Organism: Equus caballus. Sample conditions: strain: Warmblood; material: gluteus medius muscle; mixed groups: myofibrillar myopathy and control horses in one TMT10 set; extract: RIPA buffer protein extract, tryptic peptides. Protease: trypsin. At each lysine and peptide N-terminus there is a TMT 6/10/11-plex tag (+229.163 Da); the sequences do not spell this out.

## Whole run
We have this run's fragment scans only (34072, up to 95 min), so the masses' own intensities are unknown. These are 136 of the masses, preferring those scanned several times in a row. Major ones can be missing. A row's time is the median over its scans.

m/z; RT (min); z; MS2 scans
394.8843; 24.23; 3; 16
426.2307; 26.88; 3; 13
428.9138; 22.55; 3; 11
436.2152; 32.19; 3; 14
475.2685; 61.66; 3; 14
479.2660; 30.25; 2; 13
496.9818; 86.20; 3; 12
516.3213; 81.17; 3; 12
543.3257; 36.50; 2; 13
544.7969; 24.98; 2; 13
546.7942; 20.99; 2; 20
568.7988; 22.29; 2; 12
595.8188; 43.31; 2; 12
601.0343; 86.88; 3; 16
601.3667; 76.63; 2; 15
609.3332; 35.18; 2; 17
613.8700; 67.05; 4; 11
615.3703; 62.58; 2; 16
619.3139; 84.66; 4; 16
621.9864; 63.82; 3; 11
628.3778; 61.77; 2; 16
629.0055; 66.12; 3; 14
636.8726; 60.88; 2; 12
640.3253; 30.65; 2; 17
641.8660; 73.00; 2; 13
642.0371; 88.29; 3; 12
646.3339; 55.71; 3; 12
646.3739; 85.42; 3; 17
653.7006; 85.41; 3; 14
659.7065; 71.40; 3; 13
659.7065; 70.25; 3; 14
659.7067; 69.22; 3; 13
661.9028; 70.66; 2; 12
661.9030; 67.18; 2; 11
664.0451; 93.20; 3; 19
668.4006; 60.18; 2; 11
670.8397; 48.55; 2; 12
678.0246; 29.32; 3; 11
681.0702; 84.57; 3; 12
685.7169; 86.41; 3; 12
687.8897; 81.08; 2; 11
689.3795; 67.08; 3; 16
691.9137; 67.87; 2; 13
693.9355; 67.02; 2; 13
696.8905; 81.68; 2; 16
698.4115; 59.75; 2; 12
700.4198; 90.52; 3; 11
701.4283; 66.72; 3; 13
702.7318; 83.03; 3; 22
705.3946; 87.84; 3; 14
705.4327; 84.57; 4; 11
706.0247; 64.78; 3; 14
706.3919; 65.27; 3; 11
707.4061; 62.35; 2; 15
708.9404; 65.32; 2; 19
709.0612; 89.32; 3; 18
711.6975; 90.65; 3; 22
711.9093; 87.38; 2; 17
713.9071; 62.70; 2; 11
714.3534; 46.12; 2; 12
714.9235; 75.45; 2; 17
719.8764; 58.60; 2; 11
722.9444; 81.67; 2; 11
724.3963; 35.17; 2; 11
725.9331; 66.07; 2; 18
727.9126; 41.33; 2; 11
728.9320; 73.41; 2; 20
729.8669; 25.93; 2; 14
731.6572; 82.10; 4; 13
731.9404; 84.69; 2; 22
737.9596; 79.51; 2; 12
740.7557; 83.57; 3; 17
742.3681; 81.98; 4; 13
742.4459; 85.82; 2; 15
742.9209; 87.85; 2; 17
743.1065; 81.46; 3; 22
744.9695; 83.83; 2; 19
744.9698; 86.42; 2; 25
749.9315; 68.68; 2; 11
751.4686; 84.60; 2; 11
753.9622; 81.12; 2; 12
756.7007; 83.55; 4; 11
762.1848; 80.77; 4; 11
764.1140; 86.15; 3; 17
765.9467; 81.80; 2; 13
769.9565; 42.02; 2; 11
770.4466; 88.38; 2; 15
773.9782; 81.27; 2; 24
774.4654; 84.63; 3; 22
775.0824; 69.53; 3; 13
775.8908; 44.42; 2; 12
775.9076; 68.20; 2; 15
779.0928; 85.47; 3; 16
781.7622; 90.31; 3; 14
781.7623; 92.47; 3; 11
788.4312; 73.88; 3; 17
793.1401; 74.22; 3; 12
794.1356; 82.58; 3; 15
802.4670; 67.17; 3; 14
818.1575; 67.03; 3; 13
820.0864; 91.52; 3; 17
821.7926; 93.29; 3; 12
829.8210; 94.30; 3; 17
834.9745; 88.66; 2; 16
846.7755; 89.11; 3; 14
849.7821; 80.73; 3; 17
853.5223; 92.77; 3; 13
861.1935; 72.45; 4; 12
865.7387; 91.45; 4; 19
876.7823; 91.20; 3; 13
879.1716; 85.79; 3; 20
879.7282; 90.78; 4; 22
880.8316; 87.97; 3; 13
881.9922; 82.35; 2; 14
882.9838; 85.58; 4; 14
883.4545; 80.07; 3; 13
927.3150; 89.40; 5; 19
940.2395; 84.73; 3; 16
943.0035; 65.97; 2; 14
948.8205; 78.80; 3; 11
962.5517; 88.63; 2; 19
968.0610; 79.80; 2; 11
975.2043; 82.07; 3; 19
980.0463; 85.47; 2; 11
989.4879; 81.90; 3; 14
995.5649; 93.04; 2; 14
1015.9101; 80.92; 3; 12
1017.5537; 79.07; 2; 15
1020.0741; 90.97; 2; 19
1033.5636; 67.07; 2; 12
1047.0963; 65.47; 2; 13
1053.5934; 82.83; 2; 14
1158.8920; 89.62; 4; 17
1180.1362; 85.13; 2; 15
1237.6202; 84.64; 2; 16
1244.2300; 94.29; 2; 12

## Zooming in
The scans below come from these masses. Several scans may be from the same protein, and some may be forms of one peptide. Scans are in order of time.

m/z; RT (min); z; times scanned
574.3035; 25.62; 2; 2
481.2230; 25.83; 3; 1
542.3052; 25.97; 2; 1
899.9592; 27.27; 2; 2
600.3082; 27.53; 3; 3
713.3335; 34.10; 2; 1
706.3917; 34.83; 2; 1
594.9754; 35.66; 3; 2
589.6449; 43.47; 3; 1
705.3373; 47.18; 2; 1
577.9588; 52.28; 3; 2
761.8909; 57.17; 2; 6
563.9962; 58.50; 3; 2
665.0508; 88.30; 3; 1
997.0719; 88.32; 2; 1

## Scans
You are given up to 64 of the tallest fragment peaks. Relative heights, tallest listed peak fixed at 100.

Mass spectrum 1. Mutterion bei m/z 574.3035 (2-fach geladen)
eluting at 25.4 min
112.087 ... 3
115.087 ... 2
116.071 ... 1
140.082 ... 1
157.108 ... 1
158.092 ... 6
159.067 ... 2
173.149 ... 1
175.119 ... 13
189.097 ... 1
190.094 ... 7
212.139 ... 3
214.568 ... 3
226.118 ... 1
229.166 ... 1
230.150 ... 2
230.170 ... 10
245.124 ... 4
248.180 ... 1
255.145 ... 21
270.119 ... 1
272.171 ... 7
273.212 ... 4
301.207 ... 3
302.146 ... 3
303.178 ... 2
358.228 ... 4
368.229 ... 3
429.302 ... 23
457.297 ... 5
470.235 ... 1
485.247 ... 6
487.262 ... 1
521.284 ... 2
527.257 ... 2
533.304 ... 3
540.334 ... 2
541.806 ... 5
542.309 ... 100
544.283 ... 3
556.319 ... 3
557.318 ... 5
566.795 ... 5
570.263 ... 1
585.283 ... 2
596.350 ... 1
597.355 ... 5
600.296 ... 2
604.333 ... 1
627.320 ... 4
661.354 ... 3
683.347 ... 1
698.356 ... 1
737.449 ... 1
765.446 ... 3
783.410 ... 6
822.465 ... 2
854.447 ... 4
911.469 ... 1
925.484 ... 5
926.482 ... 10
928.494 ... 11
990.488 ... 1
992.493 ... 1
Peak labels:
y(1)	175.119
y(5)	487.262
y(6)	544.283
b(1)	301.207
b(2)	358.228
b(3)	457.297
b(4)	604.333
b(5)	661.354
y(1)-H2O	157.108
y(1)-NH3	158.092
y(2)-NH3	245.124
y(3)-NH3	302.146
y(5)-NH3	470.235
y(6)-NH3	527.257
y(7)-CH4SO	627.320
y(9)-CH4SO	783.410
b(4)-CH4SO	540.334
b(5)-CH4SO	597.355
b(7)-CH4SO	765.446
b(8)-CH4SO	822.465
a(1)	273.212
a(3)	429.302
parent-CH4SO²⁺	542.309
int GPA	226.118
imm(R-NH3)	112.087
intact tag	230.170
Leading candidate: AGVM[Oxidation]GPAGSR
Conf.: 0.99
Source protein: Collagen type I alpha 2 chain (COL1A2, F6RTI8)

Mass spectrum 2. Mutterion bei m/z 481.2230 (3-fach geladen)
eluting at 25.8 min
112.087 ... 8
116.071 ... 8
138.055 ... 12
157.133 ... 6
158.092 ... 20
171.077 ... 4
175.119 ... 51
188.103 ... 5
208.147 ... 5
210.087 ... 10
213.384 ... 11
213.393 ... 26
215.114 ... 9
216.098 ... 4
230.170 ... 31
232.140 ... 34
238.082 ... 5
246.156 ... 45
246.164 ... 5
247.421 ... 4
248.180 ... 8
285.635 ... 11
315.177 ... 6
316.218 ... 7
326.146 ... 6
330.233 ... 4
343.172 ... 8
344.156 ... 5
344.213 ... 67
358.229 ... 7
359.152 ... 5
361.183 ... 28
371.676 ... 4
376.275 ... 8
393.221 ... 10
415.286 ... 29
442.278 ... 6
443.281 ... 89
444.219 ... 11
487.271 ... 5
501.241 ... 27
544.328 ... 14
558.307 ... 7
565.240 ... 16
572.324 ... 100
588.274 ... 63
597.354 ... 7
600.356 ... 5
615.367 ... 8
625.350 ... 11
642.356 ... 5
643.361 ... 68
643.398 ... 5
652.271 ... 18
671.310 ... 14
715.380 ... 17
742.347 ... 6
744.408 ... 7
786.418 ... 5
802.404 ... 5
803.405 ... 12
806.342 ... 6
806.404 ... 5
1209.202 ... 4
Peak labels:
y(1)	175.119
y(2)	232.140
y(3)	361.183
y(5)	565.240
y(6)	652.271
b(1)	344.213
b(2)	443.281
b(3)	572.324
b(4)	643.361
y(1)-NH3	158.092
y(2)-NH3	215.114
y(3)-H2O	343.172
y(3)-NH3	344.156
y(4)-CH4SO	444.219
y(5)-CH4SO	501.241
y(6)-CH4SO	588.274
y(8)-CH4SO	806.342
b(4)-H2O	625.350
a(1)	316.218
a(2)	415.286
a(3)	544.328
a(4)	615.367
imm(R-NH3)	112.087
intact tag	230.170
Leading candidate: NVEAM[Oxidation]SGM[Oxidation]EGR
Conf.: 0.99
Source protein: Troponin I, cardiac muscle (TNNI1, A0A9L0RAD5)

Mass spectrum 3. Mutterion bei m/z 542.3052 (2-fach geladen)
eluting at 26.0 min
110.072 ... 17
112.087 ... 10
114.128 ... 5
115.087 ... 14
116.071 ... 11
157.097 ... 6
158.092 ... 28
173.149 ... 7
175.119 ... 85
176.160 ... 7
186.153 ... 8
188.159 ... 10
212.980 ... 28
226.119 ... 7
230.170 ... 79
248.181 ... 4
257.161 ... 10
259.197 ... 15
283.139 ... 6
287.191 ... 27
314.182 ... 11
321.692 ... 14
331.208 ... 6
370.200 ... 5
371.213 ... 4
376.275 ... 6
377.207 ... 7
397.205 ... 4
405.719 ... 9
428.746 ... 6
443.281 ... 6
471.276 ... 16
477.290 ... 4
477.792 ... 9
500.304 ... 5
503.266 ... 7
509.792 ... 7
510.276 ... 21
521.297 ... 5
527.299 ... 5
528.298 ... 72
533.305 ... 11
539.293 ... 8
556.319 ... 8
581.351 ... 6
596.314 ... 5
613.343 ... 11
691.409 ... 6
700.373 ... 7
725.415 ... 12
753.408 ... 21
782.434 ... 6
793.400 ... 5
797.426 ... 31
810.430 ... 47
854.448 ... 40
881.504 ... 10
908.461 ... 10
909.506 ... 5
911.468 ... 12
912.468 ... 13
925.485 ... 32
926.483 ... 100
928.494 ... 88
Peak labels:
y(1)	175.119
y(3)	331.208
y(5)	556.319
y(6)	613.343
y(7)	700.373
y(8)	797.426
b(1)	287.191
b(3)	471.276
b(4)	528.298
b(6)	753.408
b(7)	810.430
b(8)	909.506
y(1)-NH3	158.092
y(2)-NH3	257.161
y(3)-NH3	314.182
y(5)-NH3	539.293
y(6)-NH3	596.314
b(7)-NH3	793.400
a(1)	259.197
a(3)	443.281
a(4)	500.304
a(6)	725.415
a(7)	782.434
a(8)	881.504
parent-H2O²⁺	533.305
int GPQ	283.139
imm(R-NH3)	112.087
intact tag	230.170
Leading candidate: GPSGPQGVR
Conf.: 0.99
Source protein: Collagen type I alpha 2 chain (COL1A2, F6RTI8)

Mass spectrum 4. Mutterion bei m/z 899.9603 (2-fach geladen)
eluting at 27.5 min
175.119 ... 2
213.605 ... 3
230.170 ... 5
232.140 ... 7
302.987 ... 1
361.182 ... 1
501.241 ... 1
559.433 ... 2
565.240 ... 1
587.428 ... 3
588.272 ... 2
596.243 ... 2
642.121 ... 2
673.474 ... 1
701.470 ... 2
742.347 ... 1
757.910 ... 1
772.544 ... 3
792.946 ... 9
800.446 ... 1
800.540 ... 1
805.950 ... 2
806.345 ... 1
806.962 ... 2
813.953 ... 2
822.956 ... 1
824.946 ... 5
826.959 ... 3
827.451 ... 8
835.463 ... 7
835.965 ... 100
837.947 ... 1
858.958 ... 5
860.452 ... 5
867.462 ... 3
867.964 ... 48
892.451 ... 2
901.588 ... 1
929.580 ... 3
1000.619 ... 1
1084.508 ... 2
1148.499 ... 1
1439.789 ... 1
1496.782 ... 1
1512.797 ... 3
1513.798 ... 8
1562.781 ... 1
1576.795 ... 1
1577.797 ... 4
Compared with scan 2, this peptide measures about 357.26 Da heavier. The peaks in common include that scan's y(1), y(2), y(3) and y(5). Moved by the same mass: scan 2's b(1) to 701.470 (b(2) here), b(2) to 800.540 (b(3) here), b(3) to 929.580 (b(4) here), b(4) to 1000.619 (b(5) here).
Peak labels:
y(1)	175.119
y(2)	232.140
y(3)	361.182
y(5)	565.240
b(1)	587.428
b(2)	701.470
b(3)	800.540
b(4)	929.580
b(5)	1000.619
y(5)-CH4SO	501.241
y(6)-CH4SO	588.272
y(8)-CH4SO	806.345
y(11)-CH4SO	1148.499
a(1)	559.433
a(2)	673.474
a(3)	772.544
a(4)	901.588
parent-CH4SO²⁺	867.964
intact tag	230.170
Leading candidate: KNVEAM[Oxidation]SGM[Oxidation]EGR
Conf.: 0.90
Source protein: Troponin I, cardiac muscle (TNNI1, A0A9L0RAD5)

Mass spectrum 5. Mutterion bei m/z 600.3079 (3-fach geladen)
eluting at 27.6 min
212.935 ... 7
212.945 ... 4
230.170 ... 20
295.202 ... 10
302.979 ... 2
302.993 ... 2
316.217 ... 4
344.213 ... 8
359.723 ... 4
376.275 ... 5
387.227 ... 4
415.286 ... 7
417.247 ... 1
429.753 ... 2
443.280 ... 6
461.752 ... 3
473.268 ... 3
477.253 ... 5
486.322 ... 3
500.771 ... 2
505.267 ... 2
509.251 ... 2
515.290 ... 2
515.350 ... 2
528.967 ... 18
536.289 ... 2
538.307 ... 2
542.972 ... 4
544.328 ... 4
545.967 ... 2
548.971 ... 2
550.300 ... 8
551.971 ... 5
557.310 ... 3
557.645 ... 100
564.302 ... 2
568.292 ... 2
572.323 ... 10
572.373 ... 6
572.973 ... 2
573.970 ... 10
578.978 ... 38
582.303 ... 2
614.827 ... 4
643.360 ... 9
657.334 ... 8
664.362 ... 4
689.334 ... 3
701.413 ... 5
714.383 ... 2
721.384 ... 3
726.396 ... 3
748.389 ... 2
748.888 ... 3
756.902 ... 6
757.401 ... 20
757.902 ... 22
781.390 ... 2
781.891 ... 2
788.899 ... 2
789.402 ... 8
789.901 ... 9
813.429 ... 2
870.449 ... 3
Against scan 2, the neutral mass is about 357.25 Da heavier. Recurring here: that scan's b(1), b(2), b(3) and b(4).
Peak labels:
y(1)	376.275
y(3)²⁺	295.202
y(4)²⁺	359.723
y(6)²⁺	461.752
y(7)²⁺	505.267
b(1)	344.213
b(2)	443.280
b(3)	572.323
b(4)	643.360
y(2)-NH3	515.350
y(3)-NH3	572.373
y(4)-NH3	701.413
y(6)-CH4SO²⁺	429.753
y(7)-CH4SO²⁺	473.268
b(5)-CH4SO	726.396
b(6)-CH4SO	813.429
b(7)-CH4SO	870.449
a(1)	316.217
a(2)	415.286
a(3)	544.328
parent-CH4SO³⁺	578.978
intact tag	230.170
Leading candidate: NVEAM[Oxidation]SGM[Oxidation]EGRK
Conf.: 0.99
Source protein: Troponin I, cardiac muscle (TNNI1, A0A9L0RAD5)

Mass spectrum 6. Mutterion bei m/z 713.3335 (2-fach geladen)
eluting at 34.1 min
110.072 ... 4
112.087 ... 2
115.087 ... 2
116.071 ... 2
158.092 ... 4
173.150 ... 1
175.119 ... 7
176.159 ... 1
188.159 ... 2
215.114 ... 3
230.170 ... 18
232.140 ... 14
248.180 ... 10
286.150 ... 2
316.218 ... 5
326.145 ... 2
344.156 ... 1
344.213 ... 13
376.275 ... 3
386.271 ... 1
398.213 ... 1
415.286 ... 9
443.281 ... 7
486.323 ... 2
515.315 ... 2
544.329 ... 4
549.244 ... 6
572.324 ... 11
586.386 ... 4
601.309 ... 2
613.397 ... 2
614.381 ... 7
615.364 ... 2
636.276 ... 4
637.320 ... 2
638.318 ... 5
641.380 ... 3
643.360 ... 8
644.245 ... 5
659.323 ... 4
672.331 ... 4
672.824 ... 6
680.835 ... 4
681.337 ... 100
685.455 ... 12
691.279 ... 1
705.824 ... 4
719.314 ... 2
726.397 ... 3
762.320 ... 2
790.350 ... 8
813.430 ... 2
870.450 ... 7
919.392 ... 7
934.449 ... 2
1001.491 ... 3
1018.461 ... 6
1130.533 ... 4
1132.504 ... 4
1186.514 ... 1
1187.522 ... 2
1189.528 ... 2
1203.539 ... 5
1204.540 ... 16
Against scan 2, the neutral mass is about 15.99 Da lighter. Shared peaks include scan 2's b(1), b(2), b(3), b(4), y(1) and y(2). Moved by the same mass: that scan's y(5) to 549.244, y(6) to 636.276.
Peak labels:
y(1)	175.119
y(2)	232.140
y(5)	549.244
y(6)	636.276
b(1)	344.213
b(2)	443.281
b(3)	572.324
b(4)	643.360
b(7)	934.449
y(1)-NH3	158.092
y(2)-NH3	215.114
y(3)-NH3	344.156
y(7)-CH4SO	719.314
y(8)-CH4SO	790.350
y(9)-CH4SO	919.392
y(10)-CH4SO	1018.461
b(5)-CH4SO	726.397
b(6)-CH4SO	813.430
b(7)-CH4SO	870.450
b(8)-CH4SO	1001.491
b(9)-CH4SO	1130.533
a(1)	316.218
a(2)	415.286
a(3)	544.329
a(4)	615.364
parent-CH4SO²⁺	681.337
imm(R-NH3)	112.087
intact tag	230.170
Leading candidate: NVEAM[Oxidation]SGMEGR
Conf.: 0.99
Source protein: Troponin I, cardiac muscle (TNNI1, A0A9L0RAD5)

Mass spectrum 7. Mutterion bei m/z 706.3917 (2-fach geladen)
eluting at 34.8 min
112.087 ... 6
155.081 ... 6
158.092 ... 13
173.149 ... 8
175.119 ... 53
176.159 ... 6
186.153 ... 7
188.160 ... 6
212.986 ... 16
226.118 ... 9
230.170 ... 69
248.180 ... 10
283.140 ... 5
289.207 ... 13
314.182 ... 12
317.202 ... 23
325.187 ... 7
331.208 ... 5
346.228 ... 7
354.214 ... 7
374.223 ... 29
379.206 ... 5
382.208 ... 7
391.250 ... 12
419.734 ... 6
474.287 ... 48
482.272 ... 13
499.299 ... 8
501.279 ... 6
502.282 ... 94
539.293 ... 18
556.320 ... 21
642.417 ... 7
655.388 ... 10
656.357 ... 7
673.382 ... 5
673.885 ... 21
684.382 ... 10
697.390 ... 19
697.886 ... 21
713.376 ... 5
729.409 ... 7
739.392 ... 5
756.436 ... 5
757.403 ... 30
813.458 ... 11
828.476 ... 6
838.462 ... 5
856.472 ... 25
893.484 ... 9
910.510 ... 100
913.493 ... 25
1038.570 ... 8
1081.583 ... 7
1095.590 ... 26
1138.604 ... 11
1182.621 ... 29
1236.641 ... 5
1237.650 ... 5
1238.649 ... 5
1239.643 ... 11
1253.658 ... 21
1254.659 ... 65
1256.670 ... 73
Peak labels:
y(1)	175.119
y(3)	331.208
y(5)	499.299
y(6)	556.320
y(7)	655.388
y(8)	756.436
y(9)	813.458
y(10)	910.510
y(11)	1038.570
y(12)	1095.590
b(1)	317.202
b(2)	374.223
b(3)	502.282
b(5)	656.357
b(6)	757.403
b(7)	856.472
b(8)	913.493
b(10)	1081.583
b(11)	1138.604
y(1)-NH3	158.092
y(3)-NH3	314.182
y(5)-NH3	482.272
y(6)-NH3	539.293
y(10)-NH3	893.484
b(6)-H2O	739.392
b(7)-H2O	838.462
a(1)	289.207
a(2)	346.228
a(3)	474.287
a(6)	729.409
a(7)	828.476
parent-H2O²⁺	697.390
parent-NH3²⁺	697.886
int PG	155.081
int QP	226.118
int GQP	283.140
int VGPA	325.187
imm(R-NH3)	112.087
intact tag	230.170
Leading candidate: SGQPGTVGPAGVR
Conf.: 0.99
Source protein: Collagen type I alpha 2 chain (COL1A2, F6RTI8)

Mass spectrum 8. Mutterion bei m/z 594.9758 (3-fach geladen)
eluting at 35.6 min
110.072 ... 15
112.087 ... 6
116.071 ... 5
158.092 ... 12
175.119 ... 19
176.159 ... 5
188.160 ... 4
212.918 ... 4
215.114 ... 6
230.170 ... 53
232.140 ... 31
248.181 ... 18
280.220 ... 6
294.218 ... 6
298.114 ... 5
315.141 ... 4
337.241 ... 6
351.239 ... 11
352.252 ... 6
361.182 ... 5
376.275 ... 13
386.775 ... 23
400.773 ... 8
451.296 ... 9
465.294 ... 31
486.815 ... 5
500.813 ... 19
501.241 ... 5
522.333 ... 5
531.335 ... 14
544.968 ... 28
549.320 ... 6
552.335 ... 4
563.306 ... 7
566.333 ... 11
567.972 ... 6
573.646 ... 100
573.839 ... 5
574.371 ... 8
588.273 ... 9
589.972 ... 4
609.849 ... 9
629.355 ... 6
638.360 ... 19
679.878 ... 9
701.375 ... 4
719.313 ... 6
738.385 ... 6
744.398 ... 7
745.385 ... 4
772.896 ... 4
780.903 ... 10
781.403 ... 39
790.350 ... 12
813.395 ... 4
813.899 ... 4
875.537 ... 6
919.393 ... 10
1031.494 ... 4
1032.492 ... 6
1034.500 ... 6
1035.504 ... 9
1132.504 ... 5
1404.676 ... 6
Relative to scan 4, the neutral mass is about 16.00 Da lighter. The peaks in common include scan 4's y(1), y(2) and y(3).
Peak labels:
y(1)	175.119
y(2)	232.140
y(3)	361.182
b(1)²⁺	294.218
b(2)²⁺	351.239
b(3)²⁺	400.773
b(4)²⁺	465.294
b(5)²⁺	500.813
b(6)²⁺	566.333
b(7)²⁺	609.849
b(8)²⁺	638.360
y(1)-NH3	158.092
y(2)-NH3	215.114
y(5)-CH4SO	501.241
y(6)-CH4SO	588.273
y(7)-CH4SO	719.313
y(8)-CH4SO	790.350
y(9)-CH4SO	919.393
y(11)-CH4SO	1132.504
b(8)-H2O²⁺	629.355
parent-CH4SO³⁺	573.646
imm(R-NH3)	112.087
intact tag	230.170
Leading candidate: KNVEAMSGM[Oxidation]EGR
Conf.: 0.98
Source protein: Troponin I, cardiac muscle (TNNI1, A0A9L0RAD5)

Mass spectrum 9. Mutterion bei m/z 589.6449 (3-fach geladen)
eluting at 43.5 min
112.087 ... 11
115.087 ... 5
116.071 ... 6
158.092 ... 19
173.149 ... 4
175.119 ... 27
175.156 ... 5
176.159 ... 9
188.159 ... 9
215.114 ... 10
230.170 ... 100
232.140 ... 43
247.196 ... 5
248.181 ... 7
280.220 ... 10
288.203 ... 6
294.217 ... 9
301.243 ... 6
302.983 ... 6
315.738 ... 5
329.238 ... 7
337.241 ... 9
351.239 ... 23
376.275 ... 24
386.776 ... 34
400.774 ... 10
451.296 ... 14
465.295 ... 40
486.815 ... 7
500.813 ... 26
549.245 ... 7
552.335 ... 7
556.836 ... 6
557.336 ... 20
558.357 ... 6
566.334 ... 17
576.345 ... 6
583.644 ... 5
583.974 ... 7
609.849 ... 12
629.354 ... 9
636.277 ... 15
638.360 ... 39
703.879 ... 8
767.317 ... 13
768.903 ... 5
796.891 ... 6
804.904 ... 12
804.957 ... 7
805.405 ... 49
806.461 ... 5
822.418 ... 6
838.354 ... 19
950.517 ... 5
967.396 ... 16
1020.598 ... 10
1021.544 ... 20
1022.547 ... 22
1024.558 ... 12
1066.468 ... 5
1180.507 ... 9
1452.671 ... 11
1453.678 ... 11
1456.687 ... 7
Compared with scan 8, this peptide measures about 15.99 Da lighter. The peaks in common include scan 8's b(3)²⁺, b(4)²⁺, b(5)²⁺, b(6)²⁺, b(7)²⁺, b(8)²⁺, y(1) and y(2).
Peak labels:
y(1)	175.119
y(2)	232.140
y(5)	549.245
y(6)	636.277
y(7)	767.317
y(8)	838.354
y(9)	967.396
y(10)	1066.468
y(11)	1180.507
b(1)²⁺	294.217
b(2)²⁺	351.239
b(3)²⁺	400.774
b(4)²⁺	465.295
b(5)²⁺	500.813
b(6)²⁺	566.334
b(7)²⁺	609.849
b(8)²⁺	638.360
b(9)²⁺	703.879
y(1)-NH3	158.092
y(2)-NH3	215.114
b(8)-H2O²⁺	629.354
parent-H2O³⁺	583.644
parent-NH3³⁺	583.974
imm(R-NH3)	112.087
intact tag	230.170
Leading candidate: KNVEAMSGMEGR
Conf.: 0.99
Source protein: Troponin I, cardiac muscle (TNNI1, A0A9L0RAD5)

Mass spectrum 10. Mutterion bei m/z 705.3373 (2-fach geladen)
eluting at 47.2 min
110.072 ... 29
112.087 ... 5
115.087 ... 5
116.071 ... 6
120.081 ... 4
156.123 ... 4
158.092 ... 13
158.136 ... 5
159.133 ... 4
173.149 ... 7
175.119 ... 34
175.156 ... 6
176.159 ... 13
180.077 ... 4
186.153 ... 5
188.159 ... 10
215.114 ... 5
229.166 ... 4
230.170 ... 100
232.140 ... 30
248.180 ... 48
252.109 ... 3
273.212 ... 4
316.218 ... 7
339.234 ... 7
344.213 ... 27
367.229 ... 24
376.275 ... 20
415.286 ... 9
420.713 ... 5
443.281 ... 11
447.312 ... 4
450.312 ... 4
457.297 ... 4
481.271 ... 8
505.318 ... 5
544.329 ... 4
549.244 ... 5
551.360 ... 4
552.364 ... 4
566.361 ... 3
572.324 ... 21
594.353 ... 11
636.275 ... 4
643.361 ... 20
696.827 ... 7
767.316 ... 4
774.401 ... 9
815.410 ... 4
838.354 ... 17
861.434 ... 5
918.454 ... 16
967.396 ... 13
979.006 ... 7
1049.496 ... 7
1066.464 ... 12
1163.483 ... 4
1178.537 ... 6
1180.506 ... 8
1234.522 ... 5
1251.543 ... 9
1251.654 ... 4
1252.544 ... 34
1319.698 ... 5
Against scan 6, this peptide measures about 15.99 Da lighter. Recurring here: scan 6's b(1), b(2), b(3), b(4), y(1), y(2), y(5) and y(6). Moved by the same mass: that scan's b(7) to 918.454.
Peak labels:
y(1)	175.119
y(2)	232.140
y(5)	549.244
y(6)	636.275
y(7)	767.316
y(8)	838.354
y(9)	967.396
y(10)	1066.464
b(1)	344.213
b(2)	443.281
b(3)	572.324
b(4)	643.361
b(5)	774.401
b(6)	861.434
b(7)	918.454
b(8)	1049.496
b(9)	1178.537
y(1)-NH3	158.092
y(2)-NH3	215.114
a(1)	316.218
a(2)	415.286
a(3)	544.329
parent-NH3²⁺	696.827
imm(R-NH3)	112.087
intact tag	230.170
Leading candidate: NVEAMSGMEGR
Conf.: 0.99
Source protein: Troponin I, cardiac muscle (TNNI1, A0A9L0RAD5)

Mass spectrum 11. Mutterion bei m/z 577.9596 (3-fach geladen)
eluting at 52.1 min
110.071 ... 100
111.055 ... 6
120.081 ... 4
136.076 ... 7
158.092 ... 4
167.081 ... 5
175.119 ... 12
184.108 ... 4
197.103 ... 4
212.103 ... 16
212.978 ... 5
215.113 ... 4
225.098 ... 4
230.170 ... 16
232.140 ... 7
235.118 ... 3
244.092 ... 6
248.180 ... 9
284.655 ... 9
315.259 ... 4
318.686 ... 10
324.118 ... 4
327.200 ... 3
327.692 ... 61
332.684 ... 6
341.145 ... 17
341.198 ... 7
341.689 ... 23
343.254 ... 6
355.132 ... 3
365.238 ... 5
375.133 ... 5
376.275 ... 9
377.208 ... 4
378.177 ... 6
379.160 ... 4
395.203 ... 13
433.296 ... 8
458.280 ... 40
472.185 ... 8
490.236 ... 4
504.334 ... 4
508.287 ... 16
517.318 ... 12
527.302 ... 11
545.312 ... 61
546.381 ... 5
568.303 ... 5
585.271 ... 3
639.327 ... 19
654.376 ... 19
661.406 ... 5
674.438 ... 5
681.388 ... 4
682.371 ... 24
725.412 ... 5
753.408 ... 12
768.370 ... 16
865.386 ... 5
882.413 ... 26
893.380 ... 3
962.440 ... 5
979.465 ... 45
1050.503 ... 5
Peak labels:
y(1)	175.119
y(2)	232.140
y(3)	395.203
y(4)	508.287
y(5)	639.327
y(6)	768.370
y(7)	882.413
y(8)	979.465
y(8)²⁺	490.236
y(9)	1050.503
b(1)	343.254
b(2)	458.280
b(3)	545.312
b(4)	682.371
b(4)²⁺	341.689
b(5)	753.408
b(5)²⁺	377.208
y(1)-NH3	158.092
y(2)-NH3	215.113
y(3)-NH3	378.177
y(7)-NH3	865.386
y(8)-NH3	962.440
b(3)-H2O	527.302
b(4)-H2O²⁺	332.684
a(1)	315.259
a(3)	517.318
a(4)	654.376
a(5)	725.412
int PN-CO	184.108
int SH-CO	197.103
int PN	212.103
int SH	225.098
int NE	244.092
int PNE	341.145
int NEM	375.133
int PNEM	472.185
int PNEML	585.271
imm(H)	110.071
imm(Y)	136.076
intact tag	230.170
Leading candidate: LDSHAPNEMLYGR
Conf.: 0.99
Source protein: Glutathione S-transferase LANCL1 (LANCL1, F6X0A7)
Probably mixed in: HSNLM[Oxidation]LEDLGK, 3+, precursor 577.65. Ions: y(1) 376.275, y(2) 433.296, y(3) 546.381, b(3) 568.303, y(4) 661.406, b(4) 681.388

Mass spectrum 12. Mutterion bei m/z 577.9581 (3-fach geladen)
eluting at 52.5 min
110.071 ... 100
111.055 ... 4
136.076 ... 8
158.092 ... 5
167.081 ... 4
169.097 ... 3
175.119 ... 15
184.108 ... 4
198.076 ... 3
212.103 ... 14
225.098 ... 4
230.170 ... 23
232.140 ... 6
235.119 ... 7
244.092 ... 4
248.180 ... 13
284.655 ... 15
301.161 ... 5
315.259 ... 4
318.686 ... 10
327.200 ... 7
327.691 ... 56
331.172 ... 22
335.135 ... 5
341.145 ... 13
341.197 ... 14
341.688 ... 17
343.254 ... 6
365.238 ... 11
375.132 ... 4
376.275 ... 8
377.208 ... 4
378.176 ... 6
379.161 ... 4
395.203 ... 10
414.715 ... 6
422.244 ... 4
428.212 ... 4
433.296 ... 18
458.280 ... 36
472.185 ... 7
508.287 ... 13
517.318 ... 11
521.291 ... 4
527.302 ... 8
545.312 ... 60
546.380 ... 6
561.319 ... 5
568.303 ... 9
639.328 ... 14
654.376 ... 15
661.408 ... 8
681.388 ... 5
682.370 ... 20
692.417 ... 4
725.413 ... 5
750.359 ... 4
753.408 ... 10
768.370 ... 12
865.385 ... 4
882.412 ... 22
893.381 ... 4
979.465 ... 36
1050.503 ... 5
The same precursor as scan 11 and at about the same time. The peaks in common include scan 11's y(2), y(3), y(4), y(5), y(6), y(7), y(8) and y(9).
Peak labels:
y(1)	175.119
y(2)	232.140
y(3)	395.203
y(4)	508.287
y(5)	639.328
y(6)	768.370
y(7)	882.412
y(8)	979.465
y(9)	1050.503
b(1)	343.254
b(2)	458.280
b(3)	545.312
b(4)	682.370
b(4)²⁺	341.688
b(5)	753.408
b(5)²⁺	377.208
y(1)-NH3	158.092
y(3)-NH3	378.176
y(6)-H2O	750.359
y(7)-NH3	865.385
b(3)-H2O	527.302
a(1)	315.259
a(3)	517.318
a(4)	654.376
a(5)	725.413
int AP	169.097
int PN-CO	184.108
int PN	212.103
int SH	225.098
int NE	244.092
int PNE	341.145
int NEM	375.132
int PNEM	472.185
imm(H)	110.071
imm(Y)	136.076
intact tag	230.170
Leading candidate: LDSHAPNEMLYGR
Conf.: 0.99
Source protein: Glutathione S-transferase LANCL1 (LANCL1, F6X0A7)
Probably mixed in: HSNLM[Oxidation]LEDLGK, 3+, precursor 577.65. Ions: y(1) 376.275, y(2) 433.296, y(3) 546.380, b(3) 568.303, y(4) 661.408, b(4) 681.388

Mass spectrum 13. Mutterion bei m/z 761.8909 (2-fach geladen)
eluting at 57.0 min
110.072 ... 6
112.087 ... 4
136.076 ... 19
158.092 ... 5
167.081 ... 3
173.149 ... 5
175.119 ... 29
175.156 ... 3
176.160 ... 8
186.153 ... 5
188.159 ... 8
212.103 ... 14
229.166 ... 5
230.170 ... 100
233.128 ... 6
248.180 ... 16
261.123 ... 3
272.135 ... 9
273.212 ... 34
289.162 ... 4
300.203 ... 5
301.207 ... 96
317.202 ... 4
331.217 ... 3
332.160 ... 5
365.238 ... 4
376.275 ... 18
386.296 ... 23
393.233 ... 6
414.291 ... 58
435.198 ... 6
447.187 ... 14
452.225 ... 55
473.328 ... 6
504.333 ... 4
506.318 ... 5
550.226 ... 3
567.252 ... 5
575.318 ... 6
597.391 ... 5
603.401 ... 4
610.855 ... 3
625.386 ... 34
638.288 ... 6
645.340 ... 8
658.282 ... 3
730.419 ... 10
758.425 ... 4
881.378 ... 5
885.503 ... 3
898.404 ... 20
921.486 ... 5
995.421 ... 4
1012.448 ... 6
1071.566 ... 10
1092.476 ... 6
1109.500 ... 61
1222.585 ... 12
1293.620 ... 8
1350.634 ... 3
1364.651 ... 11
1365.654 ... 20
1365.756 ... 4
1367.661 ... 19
Peak labels:
y(1)	175.119
y(2)	289.162
y(3)	452.225
y(4)	567.252
y(5)	638.288
y(7)	898.404
y(8)	1012.448
y(9)	1109.500
y(10)	1222.585
b(1)	301.207
b(2)	414.291
b(4)	625.386
b(6)	885.503
b(8)	1071.566
y(1)-NH3	158.092
y(2)-NH3	272.135
y(3)-NH3	435.198
y(4)-NH3	550.226
y(7)-NH3	881.378
y(8)-NH3	995.421
y(9)-NH3	1092.476
a(1)	273.212
a(2)	386.296
a(4)	597.391
int PN	212.103
int PY-CO	233.128
int PY	261.123
int PYA	332.160
int PYAD	447.187
int PNPYAD	658.282
imm(R-NH3)	112.087
imm(Y)	136.076
intact tag	230.170
Leading candidate: ALPNPYADYNR
Conf.: 0.99
Source protein: Glutathione S-transferase LANCL1 (LANCL1, F6X0A7)
Probably mixed in: SVNDLYVQK, 2+, precursor 762.44. Ions: y(1) 376.275, y(2) 504.333, y(3) 603.401, b(4) 645.340, b(5) 758.425, b(6) 921.486

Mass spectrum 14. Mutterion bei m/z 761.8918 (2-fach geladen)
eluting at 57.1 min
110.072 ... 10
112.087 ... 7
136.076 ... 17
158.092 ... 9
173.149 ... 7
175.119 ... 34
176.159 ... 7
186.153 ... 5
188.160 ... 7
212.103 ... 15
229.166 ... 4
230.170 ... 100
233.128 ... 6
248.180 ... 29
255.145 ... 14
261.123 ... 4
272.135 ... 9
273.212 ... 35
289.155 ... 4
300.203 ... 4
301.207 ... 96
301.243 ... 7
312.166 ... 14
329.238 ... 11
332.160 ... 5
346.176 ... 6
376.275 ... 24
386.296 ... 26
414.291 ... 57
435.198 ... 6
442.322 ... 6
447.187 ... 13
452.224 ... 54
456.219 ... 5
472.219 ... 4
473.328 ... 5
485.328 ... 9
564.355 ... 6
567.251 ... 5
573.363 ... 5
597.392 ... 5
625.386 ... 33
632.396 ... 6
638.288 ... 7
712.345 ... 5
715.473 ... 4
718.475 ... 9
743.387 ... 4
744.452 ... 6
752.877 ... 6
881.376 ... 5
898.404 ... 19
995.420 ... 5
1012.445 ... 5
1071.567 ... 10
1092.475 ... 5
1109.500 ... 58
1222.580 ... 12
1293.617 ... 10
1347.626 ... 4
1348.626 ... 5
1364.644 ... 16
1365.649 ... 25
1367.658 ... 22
The same precursor as scan 13 and at about the same time. Recurring here: that scan's y(1), y(3), y(4), y(5), y(7), y(8), y(9) and y(10).
Peak labels:
y(1)	175.119
y(3)	452.224
y(4)	567.251
y(5)	638.288
y(7)	898.404
y(8)	1012.445
y(9)	1109.500
y(10)	1222.580
b(1)	301.207
b(2)	414.291
b(4)	625.386
b(8)	1071.567
y(1)-NH3	158.092
y(2)-NH3	272.135
y(3)-NH3	435.198
y(7)-NH3	881.376
y(8)-NH3	995.420
y(9)-NH3	1092.475
a(1)	273.212
a(2)	386.296
a(4)	597.392
int PN	212.103
int PY-CO	233.128
int PY	261.123
int PYA	332.160
int PYAD	447.187
int PNPY	472.219
imm(R-NH3)	112.087
imm(Y)	136.076
intact tag	230.170
Leading candidate: ALPNPYADYNR
Conf.: 0.99
Source protein: Glutathione S-transferase LANCL1 (LANCL1, F6X0A7)

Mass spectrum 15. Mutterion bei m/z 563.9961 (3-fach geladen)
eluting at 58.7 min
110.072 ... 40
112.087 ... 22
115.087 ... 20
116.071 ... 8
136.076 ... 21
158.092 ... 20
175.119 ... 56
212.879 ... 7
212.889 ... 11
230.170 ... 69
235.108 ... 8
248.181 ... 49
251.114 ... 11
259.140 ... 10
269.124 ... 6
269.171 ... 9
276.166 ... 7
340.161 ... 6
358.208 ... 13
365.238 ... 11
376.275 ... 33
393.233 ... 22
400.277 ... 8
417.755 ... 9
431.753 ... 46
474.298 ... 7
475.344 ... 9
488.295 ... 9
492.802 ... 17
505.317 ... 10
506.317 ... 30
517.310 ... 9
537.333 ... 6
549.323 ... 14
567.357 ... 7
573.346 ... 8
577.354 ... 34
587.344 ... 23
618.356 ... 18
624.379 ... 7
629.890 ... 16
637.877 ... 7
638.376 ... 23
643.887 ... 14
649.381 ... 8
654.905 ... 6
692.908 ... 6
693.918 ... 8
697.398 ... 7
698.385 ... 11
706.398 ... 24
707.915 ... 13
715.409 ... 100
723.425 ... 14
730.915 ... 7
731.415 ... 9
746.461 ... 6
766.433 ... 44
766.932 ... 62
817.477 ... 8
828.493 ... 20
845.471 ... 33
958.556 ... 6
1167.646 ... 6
Peak labels:
y(1)	175.119
y(2)	276.166
y(4)	517.310
y(5)	618.356
y(6)	715.409
y(6)²⁺	358.208
y(7)	828.493
y(8)²⁺	492.802
y(11)²⁺	649.381
b(1)	393.233
b(2)	506.317
b(3)	577.354
b(4)	706.398
b(5)²⁺	431.753
b(6)²⁺	488.295
b(8)²⁺	587.344
b(9)²⁺	643.887
b(10)²⁺	707.915
y(1)-NH3	158.092
y(2)-NH3	259.140
y(6)-H2O	697.398
y(6)-NH3	698.385
y(10)-NH3	1167.646
b(5)-NH3	845.471
b(6)-NH3	958.556
a(1)	365.238
imm(R-NH3)	112.087
imm(Y)	136.076
intact tag	230.170
Leading candidate: YLAERIPTLQTR
Conf.: 0.99
Source protein: Troponin I, cardiac muscle (TNNI1, A0A9L0RAD5)

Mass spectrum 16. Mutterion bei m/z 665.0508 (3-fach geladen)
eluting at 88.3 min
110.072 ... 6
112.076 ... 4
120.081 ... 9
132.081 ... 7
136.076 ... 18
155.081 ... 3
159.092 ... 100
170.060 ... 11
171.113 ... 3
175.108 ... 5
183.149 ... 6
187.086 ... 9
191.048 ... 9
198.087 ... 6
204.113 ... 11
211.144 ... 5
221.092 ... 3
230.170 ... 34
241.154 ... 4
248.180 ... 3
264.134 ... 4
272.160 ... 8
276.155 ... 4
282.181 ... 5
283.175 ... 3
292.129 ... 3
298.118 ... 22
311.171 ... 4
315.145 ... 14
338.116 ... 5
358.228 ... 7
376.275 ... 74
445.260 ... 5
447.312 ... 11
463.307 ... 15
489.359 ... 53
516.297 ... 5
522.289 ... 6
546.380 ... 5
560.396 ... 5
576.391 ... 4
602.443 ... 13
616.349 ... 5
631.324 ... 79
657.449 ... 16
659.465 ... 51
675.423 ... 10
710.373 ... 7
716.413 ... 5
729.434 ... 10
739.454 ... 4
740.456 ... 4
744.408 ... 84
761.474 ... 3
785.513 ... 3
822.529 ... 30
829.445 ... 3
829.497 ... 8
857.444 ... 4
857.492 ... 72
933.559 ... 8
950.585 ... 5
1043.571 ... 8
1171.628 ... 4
Peak labels:
y(1)	376.275
y(2)	489.359
y(3)	602.443
y(4)	659.465
y(5)	822.529
y(6)	950.585
b(1)	358.228
b(2)	445.260
b(3)	516.297
b(4)	631.324
b(5)	744.408
b(6)	857.492
b(7)	1043.571
b(8)	1171.628
y(6)-NH3	933.559
a(5)	716.413
a(6)	829.497
int GL	171.113
int YG	221.092
int QY-CO	264.134
int QY	292.129
int WQ	315.145
imm(Y)	136.076
imm(W)	159.092
intact tag	230.170
Leading candidate: QSADLIWQYGLLK
Conf.: 0.99
Source protein: Glutathione S-transferase LANCL1 (LANCL1, F6X0A7)

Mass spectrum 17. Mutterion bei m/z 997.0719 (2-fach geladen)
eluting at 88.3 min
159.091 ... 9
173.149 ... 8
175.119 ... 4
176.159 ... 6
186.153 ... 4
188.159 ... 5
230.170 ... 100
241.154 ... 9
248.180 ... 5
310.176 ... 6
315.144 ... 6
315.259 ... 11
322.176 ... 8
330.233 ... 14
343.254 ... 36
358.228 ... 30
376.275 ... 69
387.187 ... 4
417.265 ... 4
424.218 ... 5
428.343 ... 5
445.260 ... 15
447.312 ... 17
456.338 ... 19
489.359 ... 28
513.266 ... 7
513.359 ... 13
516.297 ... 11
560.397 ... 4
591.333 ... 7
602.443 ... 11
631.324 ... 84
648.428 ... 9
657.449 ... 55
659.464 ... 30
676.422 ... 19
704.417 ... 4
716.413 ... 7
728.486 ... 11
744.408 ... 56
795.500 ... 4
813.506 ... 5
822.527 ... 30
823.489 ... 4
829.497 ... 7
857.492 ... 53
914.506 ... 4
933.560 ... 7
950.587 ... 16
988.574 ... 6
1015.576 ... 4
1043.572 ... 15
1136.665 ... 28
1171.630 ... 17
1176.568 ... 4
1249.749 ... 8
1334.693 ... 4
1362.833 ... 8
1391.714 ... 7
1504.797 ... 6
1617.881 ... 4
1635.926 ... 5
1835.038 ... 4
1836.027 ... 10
The same neutral mass as scan 16, in a different charge state and at about the same time. The peaks in common include that scan's b(7), b(8), y(1), y(2), y(3), y(4), y(5) and y(6).
Peak labels:
y(1)	376.275
y(2)	489.359
y(3)	602.443
y(4)	659.464
y(5)	822.527
y(6)	950.587
y(7)	1136.665
y(8)	1249.749
y(9)	1362.833
y(12)	1635.926
b(1)	358.228
b(2)	445.260
b(3)	516.297
b(4)	631.324
b(5)	744.408
b(6)	857.492
b(7)	1043.572
b(8)	1171.630
b(9)	1334.693
b(10)	1391.714
b(11)	1504.797
b(12)	1617.881
y(6)-NH3	933.560
a(1)	330.233
a(2)	417.265
a(5)	716.413
a(6)	829.497
a(7)	1015.576
parent-NH3²⁺	988.574
int WQ	315.144
int SADL	387.187
imm(W)	159.091
intact tag	230.170
Leading candidate: QSADLIWQYGLLK
Conf.: 0.99
Source protein: Glutathione S-transferase LANCL1 (LANCL1, F6X0A7)

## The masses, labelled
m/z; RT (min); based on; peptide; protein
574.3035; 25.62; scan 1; AGVM[Oxidation]GPAGSR; COL1A2
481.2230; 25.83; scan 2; NVEAM[Oxidation]SGM[Oxidation]EGR; TNNI1
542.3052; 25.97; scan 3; GPSGPQGVR; COL1A2
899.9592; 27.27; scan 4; KNVEAM[Oxidation]SGM[Oxidation]EGR; TNNI1
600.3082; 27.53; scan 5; NVEAM[Oxidation]SGM[Oxidation]EGRK; TNNI1
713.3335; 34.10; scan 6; NVEAM[Oxidation]SGMEGR; TNNI1
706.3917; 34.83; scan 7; SGQPGTVGPAGVR; COL1A2
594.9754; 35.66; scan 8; KNVEAMSGM[Oxidation]EGR; TNNI1
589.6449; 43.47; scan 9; KNVEAMSGMEGR; TNNI1
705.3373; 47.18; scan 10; NVEAMSGMEGR; TNNI1
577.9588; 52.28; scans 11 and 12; LDSHAPNEMLYGR; LANCL1
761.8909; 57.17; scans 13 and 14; ALPNPYADYNR; LANCL1
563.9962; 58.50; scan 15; YLAERIPTLQTR; TNNI1
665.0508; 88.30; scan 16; QSADLIWQYGLLK; LANCL1
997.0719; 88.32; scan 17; QSADLIWQYGLLK; LANCL1

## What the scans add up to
- Scans 1, 3 and 7: 3 peptides of Collagen type I alpha 2 chain (COL1A2, F6RTI8). These scans cover residues 412-421, 995-1003 and 1066-1078 of its 1364 residues.
- Scans 2, 4, 5, 6, 8, 9, 10 and 15: 4 peptides of Troponin I, cardiac muscle (TNNI1, A0A9L0RAD5). These scans cover residues 134-145 and 253-265 of its 277 residues.
- Scans 11, 12, 13, 14, 16 and 17: 3 peptides of Glutathione S-transferase LANCL1 (LANCL1, F6X0A7). These scans cover residues 5-15, 143-155 and 304-316 of its 443 residues.